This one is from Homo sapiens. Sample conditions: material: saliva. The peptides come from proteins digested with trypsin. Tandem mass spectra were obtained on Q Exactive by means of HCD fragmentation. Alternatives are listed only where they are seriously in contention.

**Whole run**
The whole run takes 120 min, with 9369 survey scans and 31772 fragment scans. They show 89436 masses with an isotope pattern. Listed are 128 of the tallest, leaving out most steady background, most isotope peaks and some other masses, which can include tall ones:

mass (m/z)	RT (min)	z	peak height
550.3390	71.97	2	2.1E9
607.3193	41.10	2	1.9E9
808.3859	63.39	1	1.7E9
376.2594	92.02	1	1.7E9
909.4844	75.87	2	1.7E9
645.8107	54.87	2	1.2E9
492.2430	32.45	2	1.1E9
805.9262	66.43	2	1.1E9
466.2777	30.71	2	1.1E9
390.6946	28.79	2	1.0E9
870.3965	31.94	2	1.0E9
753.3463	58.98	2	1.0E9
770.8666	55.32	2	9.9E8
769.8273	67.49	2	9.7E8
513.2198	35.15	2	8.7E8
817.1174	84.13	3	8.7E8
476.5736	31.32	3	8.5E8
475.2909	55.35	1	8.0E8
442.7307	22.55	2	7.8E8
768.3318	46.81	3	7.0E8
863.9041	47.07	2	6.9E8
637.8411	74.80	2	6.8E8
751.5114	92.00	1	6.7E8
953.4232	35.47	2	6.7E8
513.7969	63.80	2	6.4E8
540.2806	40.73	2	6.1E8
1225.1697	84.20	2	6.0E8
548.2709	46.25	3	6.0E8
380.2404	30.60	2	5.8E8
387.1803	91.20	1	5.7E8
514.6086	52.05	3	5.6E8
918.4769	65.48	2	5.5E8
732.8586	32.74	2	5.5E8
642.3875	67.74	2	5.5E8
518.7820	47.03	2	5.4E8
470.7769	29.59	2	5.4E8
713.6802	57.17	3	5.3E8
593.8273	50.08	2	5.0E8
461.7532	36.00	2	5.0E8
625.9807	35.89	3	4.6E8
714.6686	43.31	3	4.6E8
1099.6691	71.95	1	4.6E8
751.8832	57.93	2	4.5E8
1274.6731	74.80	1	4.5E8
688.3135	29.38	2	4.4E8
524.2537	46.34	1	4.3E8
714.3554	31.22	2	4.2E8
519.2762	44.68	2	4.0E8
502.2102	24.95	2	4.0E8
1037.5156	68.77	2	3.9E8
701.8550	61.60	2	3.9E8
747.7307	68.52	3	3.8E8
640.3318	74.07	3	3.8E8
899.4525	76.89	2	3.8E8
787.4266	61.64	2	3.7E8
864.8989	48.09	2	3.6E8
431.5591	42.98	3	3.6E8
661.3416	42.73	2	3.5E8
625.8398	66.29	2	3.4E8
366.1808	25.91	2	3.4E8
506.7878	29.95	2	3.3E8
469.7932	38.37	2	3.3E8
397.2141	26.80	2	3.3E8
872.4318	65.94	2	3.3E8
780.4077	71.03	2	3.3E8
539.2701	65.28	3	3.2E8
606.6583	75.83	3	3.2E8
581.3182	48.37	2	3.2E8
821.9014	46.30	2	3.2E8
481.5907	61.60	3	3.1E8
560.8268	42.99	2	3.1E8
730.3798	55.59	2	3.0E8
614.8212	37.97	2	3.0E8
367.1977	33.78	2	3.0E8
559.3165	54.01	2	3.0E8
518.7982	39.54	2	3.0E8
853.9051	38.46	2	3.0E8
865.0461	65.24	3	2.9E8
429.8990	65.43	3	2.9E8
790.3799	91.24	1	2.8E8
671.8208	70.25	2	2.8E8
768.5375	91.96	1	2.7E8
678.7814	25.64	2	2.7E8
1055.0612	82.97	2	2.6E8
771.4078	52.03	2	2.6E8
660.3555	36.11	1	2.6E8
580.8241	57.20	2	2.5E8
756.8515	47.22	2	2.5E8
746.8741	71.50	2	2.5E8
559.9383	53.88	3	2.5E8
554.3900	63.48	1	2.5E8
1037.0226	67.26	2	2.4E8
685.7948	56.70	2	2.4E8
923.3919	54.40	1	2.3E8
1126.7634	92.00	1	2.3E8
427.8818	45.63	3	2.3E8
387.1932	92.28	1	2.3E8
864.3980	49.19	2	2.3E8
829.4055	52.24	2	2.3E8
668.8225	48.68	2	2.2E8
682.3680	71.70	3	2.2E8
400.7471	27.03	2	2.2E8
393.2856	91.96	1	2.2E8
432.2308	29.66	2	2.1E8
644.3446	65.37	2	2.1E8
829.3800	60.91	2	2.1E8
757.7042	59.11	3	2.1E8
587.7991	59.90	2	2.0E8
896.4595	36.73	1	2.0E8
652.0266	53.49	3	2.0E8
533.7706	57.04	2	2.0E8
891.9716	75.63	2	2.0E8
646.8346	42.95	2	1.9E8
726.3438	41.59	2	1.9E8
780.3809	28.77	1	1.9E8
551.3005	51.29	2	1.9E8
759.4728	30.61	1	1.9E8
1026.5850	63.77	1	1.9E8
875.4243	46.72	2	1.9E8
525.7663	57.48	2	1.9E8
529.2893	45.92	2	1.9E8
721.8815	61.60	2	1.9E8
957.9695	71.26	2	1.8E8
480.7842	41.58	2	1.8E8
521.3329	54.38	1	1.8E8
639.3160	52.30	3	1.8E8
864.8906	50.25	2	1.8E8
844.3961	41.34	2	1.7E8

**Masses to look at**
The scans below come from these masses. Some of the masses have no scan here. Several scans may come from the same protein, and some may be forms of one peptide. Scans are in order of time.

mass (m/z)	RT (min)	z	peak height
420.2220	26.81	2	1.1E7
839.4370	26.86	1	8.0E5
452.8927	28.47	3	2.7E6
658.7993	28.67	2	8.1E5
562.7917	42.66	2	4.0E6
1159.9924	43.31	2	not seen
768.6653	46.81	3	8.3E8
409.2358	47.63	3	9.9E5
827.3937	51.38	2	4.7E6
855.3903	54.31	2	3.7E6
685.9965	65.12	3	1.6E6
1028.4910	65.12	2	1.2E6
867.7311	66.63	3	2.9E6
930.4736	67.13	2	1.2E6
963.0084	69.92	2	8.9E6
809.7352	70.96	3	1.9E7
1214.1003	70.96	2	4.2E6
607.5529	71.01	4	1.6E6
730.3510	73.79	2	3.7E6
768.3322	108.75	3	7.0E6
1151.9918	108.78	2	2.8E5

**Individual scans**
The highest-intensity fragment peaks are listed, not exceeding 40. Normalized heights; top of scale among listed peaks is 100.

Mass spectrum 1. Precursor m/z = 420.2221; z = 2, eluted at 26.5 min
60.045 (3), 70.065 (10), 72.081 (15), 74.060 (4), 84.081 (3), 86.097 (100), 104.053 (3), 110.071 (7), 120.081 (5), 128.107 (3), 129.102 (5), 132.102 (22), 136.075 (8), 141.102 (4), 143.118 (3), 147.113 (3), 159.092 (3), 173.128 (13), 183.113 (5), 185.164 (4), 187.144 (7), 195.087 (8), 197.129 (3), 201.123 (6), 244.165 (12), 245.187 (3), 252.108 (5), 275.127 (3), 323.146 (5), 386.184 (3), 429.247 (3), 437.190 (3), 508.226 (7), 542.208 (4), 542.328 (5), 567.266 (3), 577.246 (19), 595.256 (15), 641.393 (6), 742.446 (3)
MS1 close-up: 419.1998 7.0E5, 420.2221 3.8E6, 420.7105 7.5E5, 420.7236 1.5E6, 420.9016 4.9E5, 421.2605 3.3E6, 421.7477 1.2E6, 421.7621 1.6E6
Top candidate: GHGAGGASIL (confidence 99%)
From: Alpha-amylase 1A (AMY1A, P0DUB6) (or a close relative)
What each peak is: S immonium = 60.045; L/I immonium = 86.097; H immonium = 110.071; y1 = 132.102; SI-CO internal = 173.128; SI-H2O internal = 183.113; b2 = 195.087; SI internal = 201.123; y2 = 245.187; b3 = 252.108; b4 = 323.146; b6 = 437.190; b7 = 508.226; a8 = 567.266; b8-H2O = 577.246; b8 = 595.256

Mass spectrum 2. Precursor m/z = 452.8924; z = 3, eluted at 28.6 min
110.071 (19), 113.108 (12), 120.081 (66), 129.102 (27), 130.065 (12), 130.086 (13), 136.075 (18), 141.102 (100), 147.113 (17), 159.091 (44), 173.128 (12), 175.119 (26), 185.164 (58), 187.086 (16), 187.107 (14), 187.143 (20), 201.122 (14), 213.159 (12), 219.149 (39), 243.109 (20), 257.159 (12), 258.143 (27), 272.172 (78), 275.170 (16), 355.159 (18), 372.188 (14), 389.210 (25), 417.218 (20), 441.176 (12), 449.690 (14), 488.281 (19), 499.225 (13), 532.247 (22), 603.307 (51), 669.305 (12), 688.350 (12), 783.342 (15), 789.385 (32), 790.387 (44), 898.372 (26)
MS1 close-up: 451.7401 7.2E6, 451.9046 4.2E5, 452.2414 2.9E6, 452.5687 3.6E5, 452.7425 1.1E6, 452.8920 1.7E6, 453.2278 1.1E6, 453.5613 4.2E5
Top candidate: LVFVDNHDNQR (confidence 99%)
From: Alpha-amylase 1A (AMY1A, P0DUB6) (or a close relative)
What each peak is: H immonium = 110.071; F immonium = 120.081; y1 = 175.119; a2 = 185.164; b2 = 213.159; y3 = 417.218; y7-NH3^2+ = 441.176; y7^2+ = 449.690; y8^2+ = 499.225; y4 = 532.247; y5 = 669.305; y6 = 783.342; y7 = 898.372

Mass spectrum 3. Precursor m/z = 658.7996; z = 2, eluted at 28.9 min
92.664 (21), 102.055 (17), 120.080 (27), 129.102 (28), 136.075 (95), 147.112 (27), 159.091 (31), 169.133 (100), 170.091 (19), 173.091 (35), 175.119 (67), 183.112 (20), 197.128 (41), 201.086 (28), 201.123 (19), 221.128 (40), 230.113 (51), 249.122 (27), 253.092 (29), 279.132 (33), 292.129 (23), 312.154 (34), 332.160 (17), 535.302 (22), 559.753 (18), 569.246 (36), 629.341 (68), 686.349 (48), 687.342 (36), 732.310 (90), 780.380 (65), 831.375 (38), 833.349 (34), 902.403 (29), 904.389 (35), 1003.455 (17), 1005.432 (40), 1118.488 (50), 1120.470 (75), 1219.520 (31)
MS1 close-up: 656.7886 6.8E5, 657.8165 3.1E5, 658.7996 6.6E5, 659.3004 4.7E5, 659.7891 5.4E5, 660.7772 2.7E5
Top candidate: PVDTATYYC[+57.0215]AR (confidence 99%)
From: Immunoglobulin mu heavy chain (P0DOX6) (or a close relative)
What each peak is: Y immonium = 136.075; a2 = 169.133; TA internal = 173.091; y1 = 175.119; b2 = 197.128; b3 = 312.154; y4 = 569.246; y5 = 732.310; y6 = 833.349; y7 = 904.389; y8 = 1005.432; y9 = 1120.470; y10 = 1219.520

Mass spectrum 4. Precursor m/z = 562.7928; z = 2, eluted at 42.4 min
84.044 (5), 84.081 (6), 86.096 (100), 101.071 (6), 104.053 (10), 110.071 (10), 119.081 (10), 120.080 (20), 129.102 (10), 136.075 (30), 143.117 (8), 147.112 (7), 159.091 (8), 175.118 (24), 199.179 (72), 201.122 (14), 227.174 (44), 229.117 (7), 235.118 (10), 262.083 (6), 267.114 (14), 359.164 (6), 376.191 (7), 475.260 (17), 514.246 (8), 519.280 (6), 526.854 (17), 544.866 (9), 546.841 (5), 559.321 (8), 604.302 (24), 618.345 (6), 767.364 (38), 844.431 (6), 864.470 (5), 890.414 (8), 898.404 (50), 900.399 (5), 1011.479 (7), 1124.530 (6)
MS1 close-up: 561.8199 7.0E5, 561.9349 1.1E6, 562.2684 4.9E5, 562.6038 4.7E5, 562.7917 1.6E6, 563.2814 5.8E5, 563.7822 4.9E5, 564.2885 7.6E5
Top candidate: LIMYEVSNR (confidence 65%); or LMIYEVSNR (confidence 5%)
What each peak is (best match): E-H2O immonium = 84.044; L/I immonium = 86.096; M immonium = 104.053; Y immonium = 136.075; y1 = 175.118; a2 = 199.179; EV-CO internal = 201.122; b2 = 227.174; EV internal = 229.117; y3-NH3 = 359.164; y3 = 376.191; y4 = 475.260; y5 = 604.302; y6 = 767.364; y7 = 898.404; y8 = 1011.479

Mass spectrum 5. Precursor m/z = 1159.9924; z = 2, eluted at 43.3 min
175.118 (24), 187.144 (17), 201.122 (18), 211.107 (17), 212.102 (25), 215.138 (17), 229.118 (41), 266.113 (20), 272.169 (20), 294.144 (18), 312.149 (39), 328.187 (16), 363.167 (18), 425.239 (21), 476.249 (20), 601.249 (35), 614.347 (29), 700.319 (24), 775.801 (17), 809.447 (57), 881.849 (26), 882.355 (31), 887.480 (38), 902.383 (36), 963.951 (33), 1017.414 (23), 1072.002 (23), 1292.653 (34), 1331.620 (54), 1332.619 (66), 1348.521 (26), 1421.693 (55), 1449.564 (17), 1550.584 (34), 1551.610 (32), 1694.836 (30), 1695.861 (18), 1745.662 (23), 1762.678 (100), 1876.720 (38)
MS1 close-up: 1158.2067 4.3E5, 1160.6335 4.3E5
Top candidate: EVTINPDTTC[+57.0215]GNDW[+15.9949]VC[+57.0215]EHR (confidence 90%)
From: Alpha-amylase 1A (AMY1A, P0DUB6) (or a close relative)
What each peak is: y1 = 175.118; TI-CO internal = 187.144; a2 = 201.122; b2-H2O = 211.107; NP internal = 212.102; TI internal = 215.138; b2 = 229.118; b4-H2O = 425.239; y4 = 601.249; y5 = 700.319; y12^2+ = 775.801; y14^2+ = 881.849; y14^2+ 13C = 882.355; y6 = 902.383; y7 = 1017.414; y10 = 1348.521; y11 = 1449.564; y12 = 1550.584; y14-NH3 = 1745.662; y14 = 1762.678; y15 = 1876.720

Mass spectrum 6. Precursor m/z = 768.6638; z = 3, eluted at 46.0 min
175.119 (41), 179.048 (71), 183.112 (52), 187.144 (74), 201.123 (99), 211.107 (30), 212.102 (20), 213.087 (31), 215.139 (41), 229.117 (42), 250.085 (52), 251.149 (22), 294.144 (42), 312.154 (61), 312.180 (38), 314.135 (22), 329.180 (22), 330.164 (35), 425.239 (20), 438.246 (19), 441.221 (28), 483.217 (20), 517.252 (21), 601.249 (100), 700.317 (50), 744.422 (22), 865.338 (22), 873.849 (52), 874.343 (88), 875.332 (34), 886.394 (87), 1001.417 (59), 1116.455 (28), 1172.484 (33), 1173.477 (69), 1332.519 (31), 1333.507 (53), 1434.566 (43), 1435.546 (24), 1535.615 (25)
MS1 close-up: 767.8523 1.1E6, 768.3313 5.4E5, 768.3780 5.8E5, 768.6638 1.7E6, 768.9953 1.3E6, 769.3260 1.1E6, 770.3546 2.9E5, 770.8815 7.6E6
Compared with scan 5, this peptide measures about 15.00 Da lighter. Shared peaks include scan 5's b2, y1, y4 and y5. Moved by the same mass, divided by the ion's charge: that scan's y10 to 1333.507, y11 to 1434.566, y12 to 1535.615, y14^2+ to 874.343.
Top candidate: EVTINPDTTC[+57.0215]GN[+0.9840]DWVC[+57.0215]EHR (confidence 90%); or EVTINPDTTC[+57.0215]GNDWVC[+57.0215]EHR as its M+1 isotope (confidence 10%)
From: Alpha-amylase 1A (AMY1A, P0DUB6) (or a close relative)
What each peak is (best match): y1 = 175.119; TI-CO internal = 187.144; a2 = 201.123; b2-H2O = 211.107; NP internal = 212.102; PD internal = 213.087; TI internal = 215.139; b2 = 229.117; b3-H2O = 312.154; y2 = 312.180; PDT internal = 314.135; TIN internal = 329.180; b3 = 330.164; b4-H2O = 425.239; y3 = 441.221; y4 = 601.249; y5 = 700.317; y14-H2O^2+ = 865.338; y14^2+ = 874.343; y6 = 886.394; y7 = 1001.417; y8 = 1116.455; y9 = 1173.477; y10 = 1333.507; y11 = 1434.566; y12 = 1535.615

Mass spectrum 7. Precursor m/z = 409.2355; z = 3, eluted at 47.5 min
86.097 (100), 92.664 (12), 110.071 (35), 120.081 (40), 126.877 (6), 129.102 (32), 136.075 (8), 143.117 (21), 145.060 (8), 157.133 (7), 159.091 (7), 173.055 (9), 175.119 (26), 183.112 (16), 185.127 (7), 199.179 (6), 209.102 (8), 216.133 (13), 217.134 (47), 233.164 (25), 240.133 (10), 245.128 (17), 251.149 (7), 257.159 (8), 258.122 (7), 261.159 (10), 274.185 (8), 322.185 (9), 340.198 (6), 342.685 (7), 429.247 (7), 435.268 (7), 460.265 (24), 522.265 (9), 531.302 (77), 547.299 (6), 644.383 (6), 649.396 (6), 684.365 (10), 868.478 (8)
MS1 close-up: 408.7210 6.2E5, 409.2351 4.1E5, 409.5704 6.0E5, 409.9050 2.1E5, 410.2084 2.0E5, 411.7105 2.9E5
Top candidate: PFIAIHAESKL (confidence 65%)
From: Alpha-amylase 1A (AMY1A, P0DUB6) (or a close relative), if the peptide is right
What each peak is: L/I immonium = 86.097; H immonium = 110.071; F immonium = 120.081; IA-CO internal = 157.133; IA internal = 185.127; HA internal = 209.102; SK internal = 216.133; a2 = 217.134; FI-CO internal = 233.164; b2 = 245.128; IH internal = 251.149; FI internal = 261.159; AIH internal = 322.185; b6^2+ = 340.198; y6^2+ = 342.685; b4 = 429.247; IAIH internal = 435.268; y5 = 547.299; y6 = 684.365; y8 = 868.478

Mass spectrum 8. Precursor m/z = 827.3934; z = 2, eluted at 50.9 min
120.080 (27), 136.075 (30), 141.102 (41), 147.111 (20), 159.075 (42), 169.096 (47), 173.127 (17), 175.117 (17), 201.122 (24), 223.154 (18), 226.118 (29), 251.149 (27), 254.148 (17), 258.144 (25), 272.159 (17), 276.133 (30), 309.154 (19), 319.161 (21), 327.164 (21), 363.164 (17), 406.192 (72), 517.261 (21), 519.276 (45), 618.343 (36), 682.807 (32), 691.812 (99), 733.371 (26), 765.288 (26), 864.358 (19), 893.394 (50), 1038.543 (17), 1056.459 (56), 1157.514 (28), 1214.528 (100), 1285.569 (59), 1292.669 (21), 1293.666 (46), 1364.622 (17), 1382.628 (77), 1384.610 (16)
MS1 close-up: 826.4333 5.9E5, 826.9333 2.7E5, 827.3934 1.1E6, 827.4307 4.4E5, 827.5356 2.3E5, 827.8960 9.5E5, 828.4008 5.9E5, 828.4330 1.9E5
Top candidate: TGLPAGTYC[+57.0215]DVISGDK (confidence 99%)
From: Alpha-amylase 1A (AMY1A, P0DUB6) (or a close relative)
What each peak is: Y immonium = 136.075; PA-CO internal = 141.102; y1 = 147.111; b2 = 159.075; PA internal = 169.096; IS-CO internal = 173.127; IS internal = 201.122; PAG internal = 226.118; b3-H2O = 254.148; ISG internal = 258.144; b3 = 272.159; y3 = 319.161; PAGT internal = 327.164; y4 = 406.192; y5 = 519.276; y6 = 618.343; y13-H2O^2+ = 682.807; y13^2+ = 691.812; y7 = 733.371; y8 = 893.394; y9 = 1056.459; y10 = 1157.514; y11 = 1214.528; y12 = 1285.569; y13-H2O = 1364.622; y13 = 1382.628

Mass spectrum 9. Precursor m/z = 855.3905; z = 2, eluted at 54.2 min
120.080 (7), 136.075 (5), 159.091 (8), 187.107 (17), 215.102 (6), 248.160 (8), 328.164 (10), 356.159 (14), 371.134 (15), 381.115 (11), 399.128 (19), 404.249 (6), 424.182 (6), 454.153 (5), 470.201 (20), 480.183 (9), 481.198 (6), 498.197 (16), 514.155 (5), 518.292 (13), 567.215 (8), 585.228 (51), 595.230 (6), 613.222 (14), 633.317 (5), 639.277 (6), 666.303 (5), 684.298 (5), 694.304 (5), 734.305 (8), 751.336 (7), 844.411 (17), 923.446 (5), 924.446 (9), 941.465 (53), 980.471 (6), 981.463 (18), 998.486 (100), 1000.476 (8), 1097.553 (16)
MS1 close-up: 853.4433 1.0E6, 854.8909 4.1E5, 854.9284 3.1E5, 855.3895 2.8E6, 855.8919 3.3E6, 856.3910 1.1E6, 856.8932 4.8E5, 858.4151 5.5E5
Top candidate: DVN[-17.0265]DWVGPPNDNGVTK (confidence 70%)
From: Alpha-amylase 1A (AMY1A, P0DUB6), if the peptide is right
What each peak is: W immonium = 159.091; a2 = 187.107; b2 = 215.102; y2 = 248.160; N[-17.0265]DW internal = 399.128; y4 = 404.249; PPND internal = 424.182; VN[-17.0265]DW internal = 498.197; y5 = 518.292; a5 = 585.228; b5 = 613.222; y6 = 633.317; y8 = 844.411; y9-H2O = 923.446; y9-NH3 = 924.446; y9 = 941.465; y10-H2O = 980.471; y10-NH3 = 981.463; y10 = 998.486; y11 = 1097.553

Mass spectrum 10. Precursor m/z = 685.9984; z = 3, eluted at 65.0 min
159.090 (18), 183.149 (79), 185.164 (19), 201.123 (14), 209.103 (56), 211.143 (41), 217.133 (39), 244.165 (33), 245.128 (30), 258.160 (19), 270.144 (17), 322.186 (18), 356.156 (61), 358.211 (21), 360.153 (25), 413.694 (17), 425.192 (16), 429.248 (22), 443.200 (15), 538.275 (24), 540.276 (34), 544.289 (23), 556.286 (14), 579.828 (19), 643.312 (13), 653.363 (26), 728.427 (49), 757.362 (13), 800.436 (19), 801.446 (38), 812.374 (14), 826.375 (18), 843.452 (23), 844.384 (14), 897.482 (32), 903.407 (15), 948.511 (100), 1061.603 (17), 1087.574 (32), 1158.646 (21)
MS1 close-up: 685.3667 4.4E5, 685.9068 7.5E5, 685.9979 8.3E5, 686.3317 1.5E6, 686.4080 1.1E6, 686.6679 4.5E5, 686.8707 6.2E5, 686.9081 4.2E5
Top candidate: AHFSISNSAEDPFIAIHAE (confidence 99%)
From: Alpha-amylase 1A (AMY1A, P0DUB6) (or a close relative)
What each peak is: b2 = 209.103; AIH internal = 322.186; y3 = 356.156; PFI internal = 358.211; DPF internal = 360.153; b8-H2O^2+ = 413.694; b4-H2O = 425.192; PFIA internal = 429.248; b4 = 443.200; b5-H2O = 538.275; y5 = 540.276; b5 = 556.286; b6 = 643.312; y6 = 653.363; b7 = 757.362; y7 = 800.436; b8-H2O = 826.375; b8 = 844.384; y8 = 897.482

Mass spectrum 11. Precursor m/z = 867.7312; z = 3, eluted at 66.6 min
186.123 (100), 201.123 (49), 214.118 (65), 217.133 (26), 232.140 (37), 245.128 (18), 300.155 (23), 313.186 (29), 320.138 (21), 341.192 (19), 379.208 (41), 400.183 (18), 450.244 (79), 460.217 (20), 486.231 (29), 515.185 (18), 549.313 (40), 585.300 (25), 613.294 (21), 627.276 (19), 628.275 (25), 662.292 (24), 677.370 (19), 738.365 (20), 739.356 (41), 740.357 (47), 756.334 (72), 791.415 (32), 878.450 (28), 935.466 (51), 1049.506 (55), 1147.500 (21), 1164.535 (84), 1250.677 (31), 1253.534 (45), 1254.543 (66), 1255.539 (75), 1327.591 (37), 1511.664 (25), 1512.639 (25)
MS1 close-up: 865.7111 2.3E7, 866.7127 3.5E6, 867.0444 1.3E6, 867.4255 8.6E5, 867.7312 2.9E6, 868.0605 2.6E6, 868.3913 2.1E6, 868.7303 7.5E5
Top candidate: NVVDGQPFTNW[+15.9949]YDNGSNQVAFGR (confidence 70%)
From: Alpha-amylase 1A (AMY1A, P0DUB6) (or a close relative), if the peptide is right
What each peak is: a2 = 186.123; b2 = 214.118; PF-CO internal = 217.133; y2 = 232.140; PF internal = 245.128; b3 = 313.186; y3 = 379.208; VDGQ internal = 400.183; y4 = 450.244; PFTN internal = 460.217; y5 = 549.313; a6 = 585.300; b6 = 613.294; PFTNW[+15.9949] internal = 662.292; y6 = 677.370; y13-H2O^2+ = 756.334; y7 = 791.415; y8 = 878.450; y9 = 935.466; y10 = 1049.506; y11-NH3 = 1147.500; y11 = 1164.535; y12 = 1327.591; y13-H2O = 1511.664; y13-NH3 = 1512.639

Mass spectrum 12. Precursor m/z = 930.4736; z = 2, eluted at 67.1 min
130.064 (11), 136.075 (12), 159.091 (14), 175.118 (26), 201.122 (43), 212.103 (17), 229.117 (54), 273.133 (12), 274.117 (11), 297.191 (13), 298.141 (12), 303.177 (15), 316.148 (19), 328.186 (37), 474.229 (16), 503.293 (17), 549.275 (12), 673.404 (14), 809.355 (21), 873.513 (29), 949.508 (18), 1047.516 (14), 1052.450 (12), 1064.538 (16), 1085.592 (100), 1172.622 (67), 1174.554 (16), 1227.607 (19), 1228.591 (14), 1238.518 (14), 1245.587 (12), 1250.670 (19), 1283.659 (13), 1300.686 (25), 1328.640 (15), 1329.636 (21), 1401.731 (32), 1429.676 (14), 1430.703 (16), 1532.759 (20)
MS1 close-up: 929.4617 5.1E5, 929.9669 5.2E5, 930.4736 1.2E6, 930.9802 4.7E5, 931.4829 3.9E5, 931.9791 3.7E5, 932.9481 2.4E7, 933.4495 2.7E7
Top candidate: SPFEVQVGPEAGMQ[+0.9840]KVR (confidence 25%)
From: Filamin-B (FLNB, O75369), if the peptide is right
What each peak is: y1 = 175.118; y11 = 1172.622; y12-NH3 = 1283.659; y12 = 1300.686; b13 = 1329.636

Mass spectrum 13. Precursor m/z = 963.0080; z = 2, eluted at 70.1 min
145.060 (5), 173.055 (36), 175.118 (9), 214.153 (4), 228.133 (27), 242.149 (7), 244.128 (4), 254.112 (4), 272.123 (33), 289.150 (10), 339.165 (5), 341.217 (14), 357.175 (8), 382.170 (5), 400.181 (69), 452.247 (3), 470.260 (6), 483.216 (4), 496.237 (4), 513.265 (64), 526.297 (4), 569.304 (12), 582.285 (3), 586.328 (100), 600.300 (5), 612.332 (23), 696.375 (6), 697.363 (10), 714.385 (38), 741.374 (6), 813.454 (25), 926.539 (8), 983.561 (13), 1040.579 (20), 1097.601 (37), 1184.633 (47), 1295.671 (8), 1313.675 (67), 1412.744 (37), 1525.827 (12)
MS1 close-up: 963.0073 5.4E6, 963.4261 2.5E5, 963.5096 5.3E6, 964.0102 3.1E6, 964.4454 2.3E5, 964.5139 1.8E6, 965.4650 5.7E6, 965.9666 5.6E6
Top candidate: none found

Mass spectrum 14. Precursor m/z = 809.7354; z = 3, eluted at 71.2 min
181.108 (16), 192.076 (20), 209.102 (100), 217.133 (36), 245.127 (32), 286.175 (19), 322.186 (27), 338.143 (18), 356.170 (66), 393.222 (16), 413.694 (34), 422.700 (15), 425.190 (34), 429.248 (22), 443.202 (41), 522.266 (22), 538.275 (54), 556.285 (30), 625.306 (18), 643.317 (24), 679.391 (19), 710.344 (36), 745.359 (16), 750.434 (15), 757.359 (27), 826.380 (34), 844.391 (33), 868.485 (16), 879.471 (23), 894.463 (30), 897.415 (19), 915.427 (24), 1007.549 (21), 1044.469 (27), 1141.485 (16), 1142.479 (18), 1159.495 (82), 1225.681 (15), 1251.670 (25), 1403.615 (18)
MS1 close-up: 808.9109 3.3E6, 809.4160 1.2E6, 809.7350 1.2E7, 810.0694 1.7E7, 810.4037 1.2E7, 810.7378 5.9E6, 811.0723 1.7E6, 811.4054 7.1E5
Against scan 10, this peptide measures about 371.21 Da heavier. Recurring here: scan 10's b2, b4, b5, b6, b7 and b8.
Top candidate: AHFSISNSAEDPFIAIHAESK[+43.0058]L (confidence 90%)
From: Alpha-amylase 1A (AMY1A, P0DUB6) (or a close relative)
What each peak is: a2 = 181.108; b2 = 209.102; PF-CO internal = 217.133; PF internal = 245.127; y2-NH3 = 286.175; AIH internal = 322.186; HAE internal = 338.143; b3 = 356.170; AIHA internal = 393.222; b8-H2O^2+ = 413.694; b8^2+ = 422.700; b4-H2O = 425.190; PFIA internal = 429.248; b4 = 443.202; b5-H2O = 538.275; b5 = 556.285; b6-H2O = 625.306; b6 = 643.317; PFIAIH internal = 679.391; y6-NH3 = 710.344; b7 = 757.359; b8-H2O = 826.380; b8 = 844.391; y8-NH3 = 894.463; b9-H2O = 897.415; b9 = 915.427; y9-NH3 = 1007.549; b10 = 1044.469; b11-H2O = 1141.485; b11-NH3 = 1142.479; b11 = 1159.495; y11-NH3 = 1251.670; b13 = 1403.615

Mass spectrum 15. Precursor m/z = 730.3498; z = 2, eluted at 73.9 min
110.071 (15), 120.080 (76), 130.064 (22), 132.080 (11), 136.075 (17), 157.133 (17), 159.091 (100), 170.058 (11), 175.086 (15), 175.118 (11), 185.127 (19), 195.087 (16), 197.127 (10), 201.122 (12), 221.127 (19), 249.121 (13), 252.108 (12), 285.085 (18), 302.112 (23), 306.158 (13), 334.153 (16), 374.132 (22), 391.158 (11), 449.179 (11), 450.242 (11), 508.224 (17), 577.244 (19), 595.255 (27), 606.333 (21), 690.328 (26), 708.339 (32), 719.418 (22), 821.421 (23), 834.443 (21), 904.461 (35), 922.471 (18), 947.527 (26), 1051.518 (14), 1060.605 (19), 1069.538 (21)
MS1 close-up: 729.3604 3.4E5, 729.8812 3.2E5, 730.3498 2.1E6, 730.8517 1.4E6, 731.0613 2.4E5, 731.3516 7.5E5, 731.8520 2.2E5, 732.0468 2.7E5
Against scan 1, this peptide measures about 620.26 Da heavier. Shared peaks include scan 1's b2, b3, b7 and b8.
Top candidate: GHGAGGASILTFWDA (confidence 99%)
From: Alpha-amylase 1A (AMY1A, P0DUB6) (or a close relative)
What each peak is: H immonium = 110.071; F immonium = 120.080; W immonium = 159.091; b2 = 195.087; SI internal = 201.122; TF-CO internal = 221.127; TF internal = 249.121; b3 = 252.108; WD internal = 302.112; FW-CO internal = 306.158; FW internal = 334.153; y3 = 391.158; FWD internal = 449.179; b7 = 508.224; b8-H2O = 577.244; b8 = 595.255; b9-H2O = 690.328; b9 = 708.339; b10 = 821.421; b11-H2O = 904.461; b11 = 922.471; b12-H2O = 1051.518; b12 = 1069.538

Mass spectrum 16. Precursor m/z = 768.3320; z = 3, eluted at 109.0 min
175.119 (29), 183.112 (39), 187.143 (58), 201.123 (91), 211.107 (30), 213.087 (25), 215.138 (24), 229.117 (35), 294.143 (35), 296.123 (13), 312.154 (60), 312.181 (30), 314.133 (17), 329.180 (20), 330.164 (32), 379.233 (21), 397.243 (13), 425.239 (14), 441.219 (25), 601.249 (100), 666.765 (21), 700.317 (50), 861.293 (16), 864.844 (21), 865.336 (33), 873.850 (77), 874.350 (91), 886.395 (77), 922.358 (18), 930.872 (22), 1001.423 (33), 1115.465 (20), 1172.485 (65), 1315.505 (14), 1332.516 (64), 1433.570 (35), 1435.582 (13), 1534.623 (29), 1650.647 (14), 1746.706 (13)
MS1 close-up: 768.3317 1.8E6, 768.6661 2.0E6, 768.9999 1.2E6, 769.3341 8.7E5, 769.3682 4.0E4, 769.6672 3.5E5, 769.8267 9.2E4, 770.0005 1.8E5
Against scan 6, the neutral mass is about 1.00 Da lighter. Shared peaks include scan 6's b3, y1, y2, y3, y4, y5, y6 and y7. Moved by the same mass: that scan's y8 to 1115.465, y9 to 1172.485, y10 to 1332.516, y11 to 1433.570, y12 to 1534.623.
Top candidate: EVTINPDTTC[+57.0215]GNDWVC[+57.0215]EHR (confidence 99%)
From: Alpha-amylase 1A (AMY1A, P0DUB6) (or a close relative)
What each peak is: y1 = 175.119; TI-CO internal = 187.143; a2 = 201.123; b2-H2O = 211.107; PD internal = 213.087; TI internal = 215.138; b2 = 229.117; PDT-H2O internal = 296.123; b3-H2O = 312.154; y2 = 312.181; PDT internal = 314.133; TIN internal = 329.180; b3 = 330.164; b4-H2O = 425.239; y3 = 441.219; y4 = 601.249; y10^2+ = 666.765; y5 = 700.317; y14-H2O^2+ = 864.844; y14-NH3^2+ = 865.336; y14^2+ = 873.850; y14^2+ 13C = 874.350; y6 = 886.395; y15-NH3^2+ = 922.358; y15^2+ = 930.872; y7 = 1001.423; y8 = 1115.465; y9 = 1172.485; y10 = 1332.516; y11 = 1433.570; y12 = 1534.623; y14 = 1746.706

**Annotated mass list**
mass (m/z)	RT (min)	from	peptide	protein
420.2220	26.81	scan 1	GHGAGGASIL	AMY1A (or a close relative)
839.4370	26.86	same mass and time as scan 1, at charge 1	GHGAGGASIL	AMY1A (or a close relative)
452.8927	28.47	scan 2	LVFVDNHDNQR	AMY1A (or a close relative)
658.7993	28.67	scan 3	PVDTATYYC[+57.0215]AR	Immunoglobulin mu heavy chain (P0DOX6) (or a close relative)
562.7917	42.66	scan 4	LIMYEVSNR (uncertain)	-
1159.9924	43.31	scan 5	EVTINPDTTC[+57.0215]GNDW[+15.9949]VC[+57.0215]EHR	AMY1A (or a close relative)
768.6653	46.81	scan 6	EVTINPDTTC[+57.0215]GN[+0.9840]DWVC[+57.0215]EHR	AMY1A (or a close relative)
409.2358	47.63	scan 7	PFIAIHAESKL (uncertain)	AMY1A (or a close relative), if the peptide is right
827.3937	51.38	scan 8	TGLPAGTYC[+57.0215]DVISGDK	AMY1A (or a close relative)
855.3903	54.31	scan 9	DVN[-17.0265]DWVGPPNDNGVTK (uncertain)	AMY1A, if the peptide is right
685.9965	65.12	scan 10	AHFSISNSAEDPFIAIHAE	AMY1A (or a close relative)
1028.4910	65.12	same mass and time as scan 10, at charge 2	AHFSISNSAEDPFIAIHAE	AMY1A (or a close relative)
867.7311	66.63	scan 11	NVVDGQPFTNW[+15.9949]YDNGSNQVAFGR (uncertain)	AMY1A (or a close relative), if the peptide is right
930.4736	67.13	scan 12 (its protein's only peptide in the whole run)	SPFEVQVGPEAGMQ[+0.9840]KVR (only a guess)	FLNB, if the peptide is right (rests on one peptide)
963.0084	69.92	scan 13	not assigned	-
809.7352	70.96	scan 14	AHFSISNSAEDPFIAIHAESK[+43.0058]L	AMY1A (or a close relative)
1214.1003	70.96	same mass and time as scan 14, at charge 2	AHFSISNSAEDPFIAIHAESK[+43.0058]L	AMY1A (or a close relative)
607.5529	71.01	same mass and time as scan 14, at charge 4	AHFSISNSAEDPFIAIHAESK[+43.0058]L	AMY1A (or a close relative)
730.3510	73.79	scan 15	GHGAGGASILTFWDA	AMY1A (or a close relative)
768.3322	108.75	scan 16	EVTINPDTTC[+57.0215]GNDWVC[+57.0215]EHR	AMY1A (or a close relative)
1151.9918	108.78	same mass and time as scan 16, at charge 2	EVTINPDTTC[+57.0215]GNDWVC[+57.0215]EHR	AMY1A (or a close relative)

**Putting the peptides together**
- Scans 1, 2, 5, 6, 8, 10, 14, 15 and 16: 7 peptides of Alpha-amylase 1A (AMY1A, P0DUB6). These scans cover residues 308-333, 384-402, 457-472 and 490-511 of its 511 residues. Each could also come from a close relative. Scans 7, 9 and 11 may belong here too.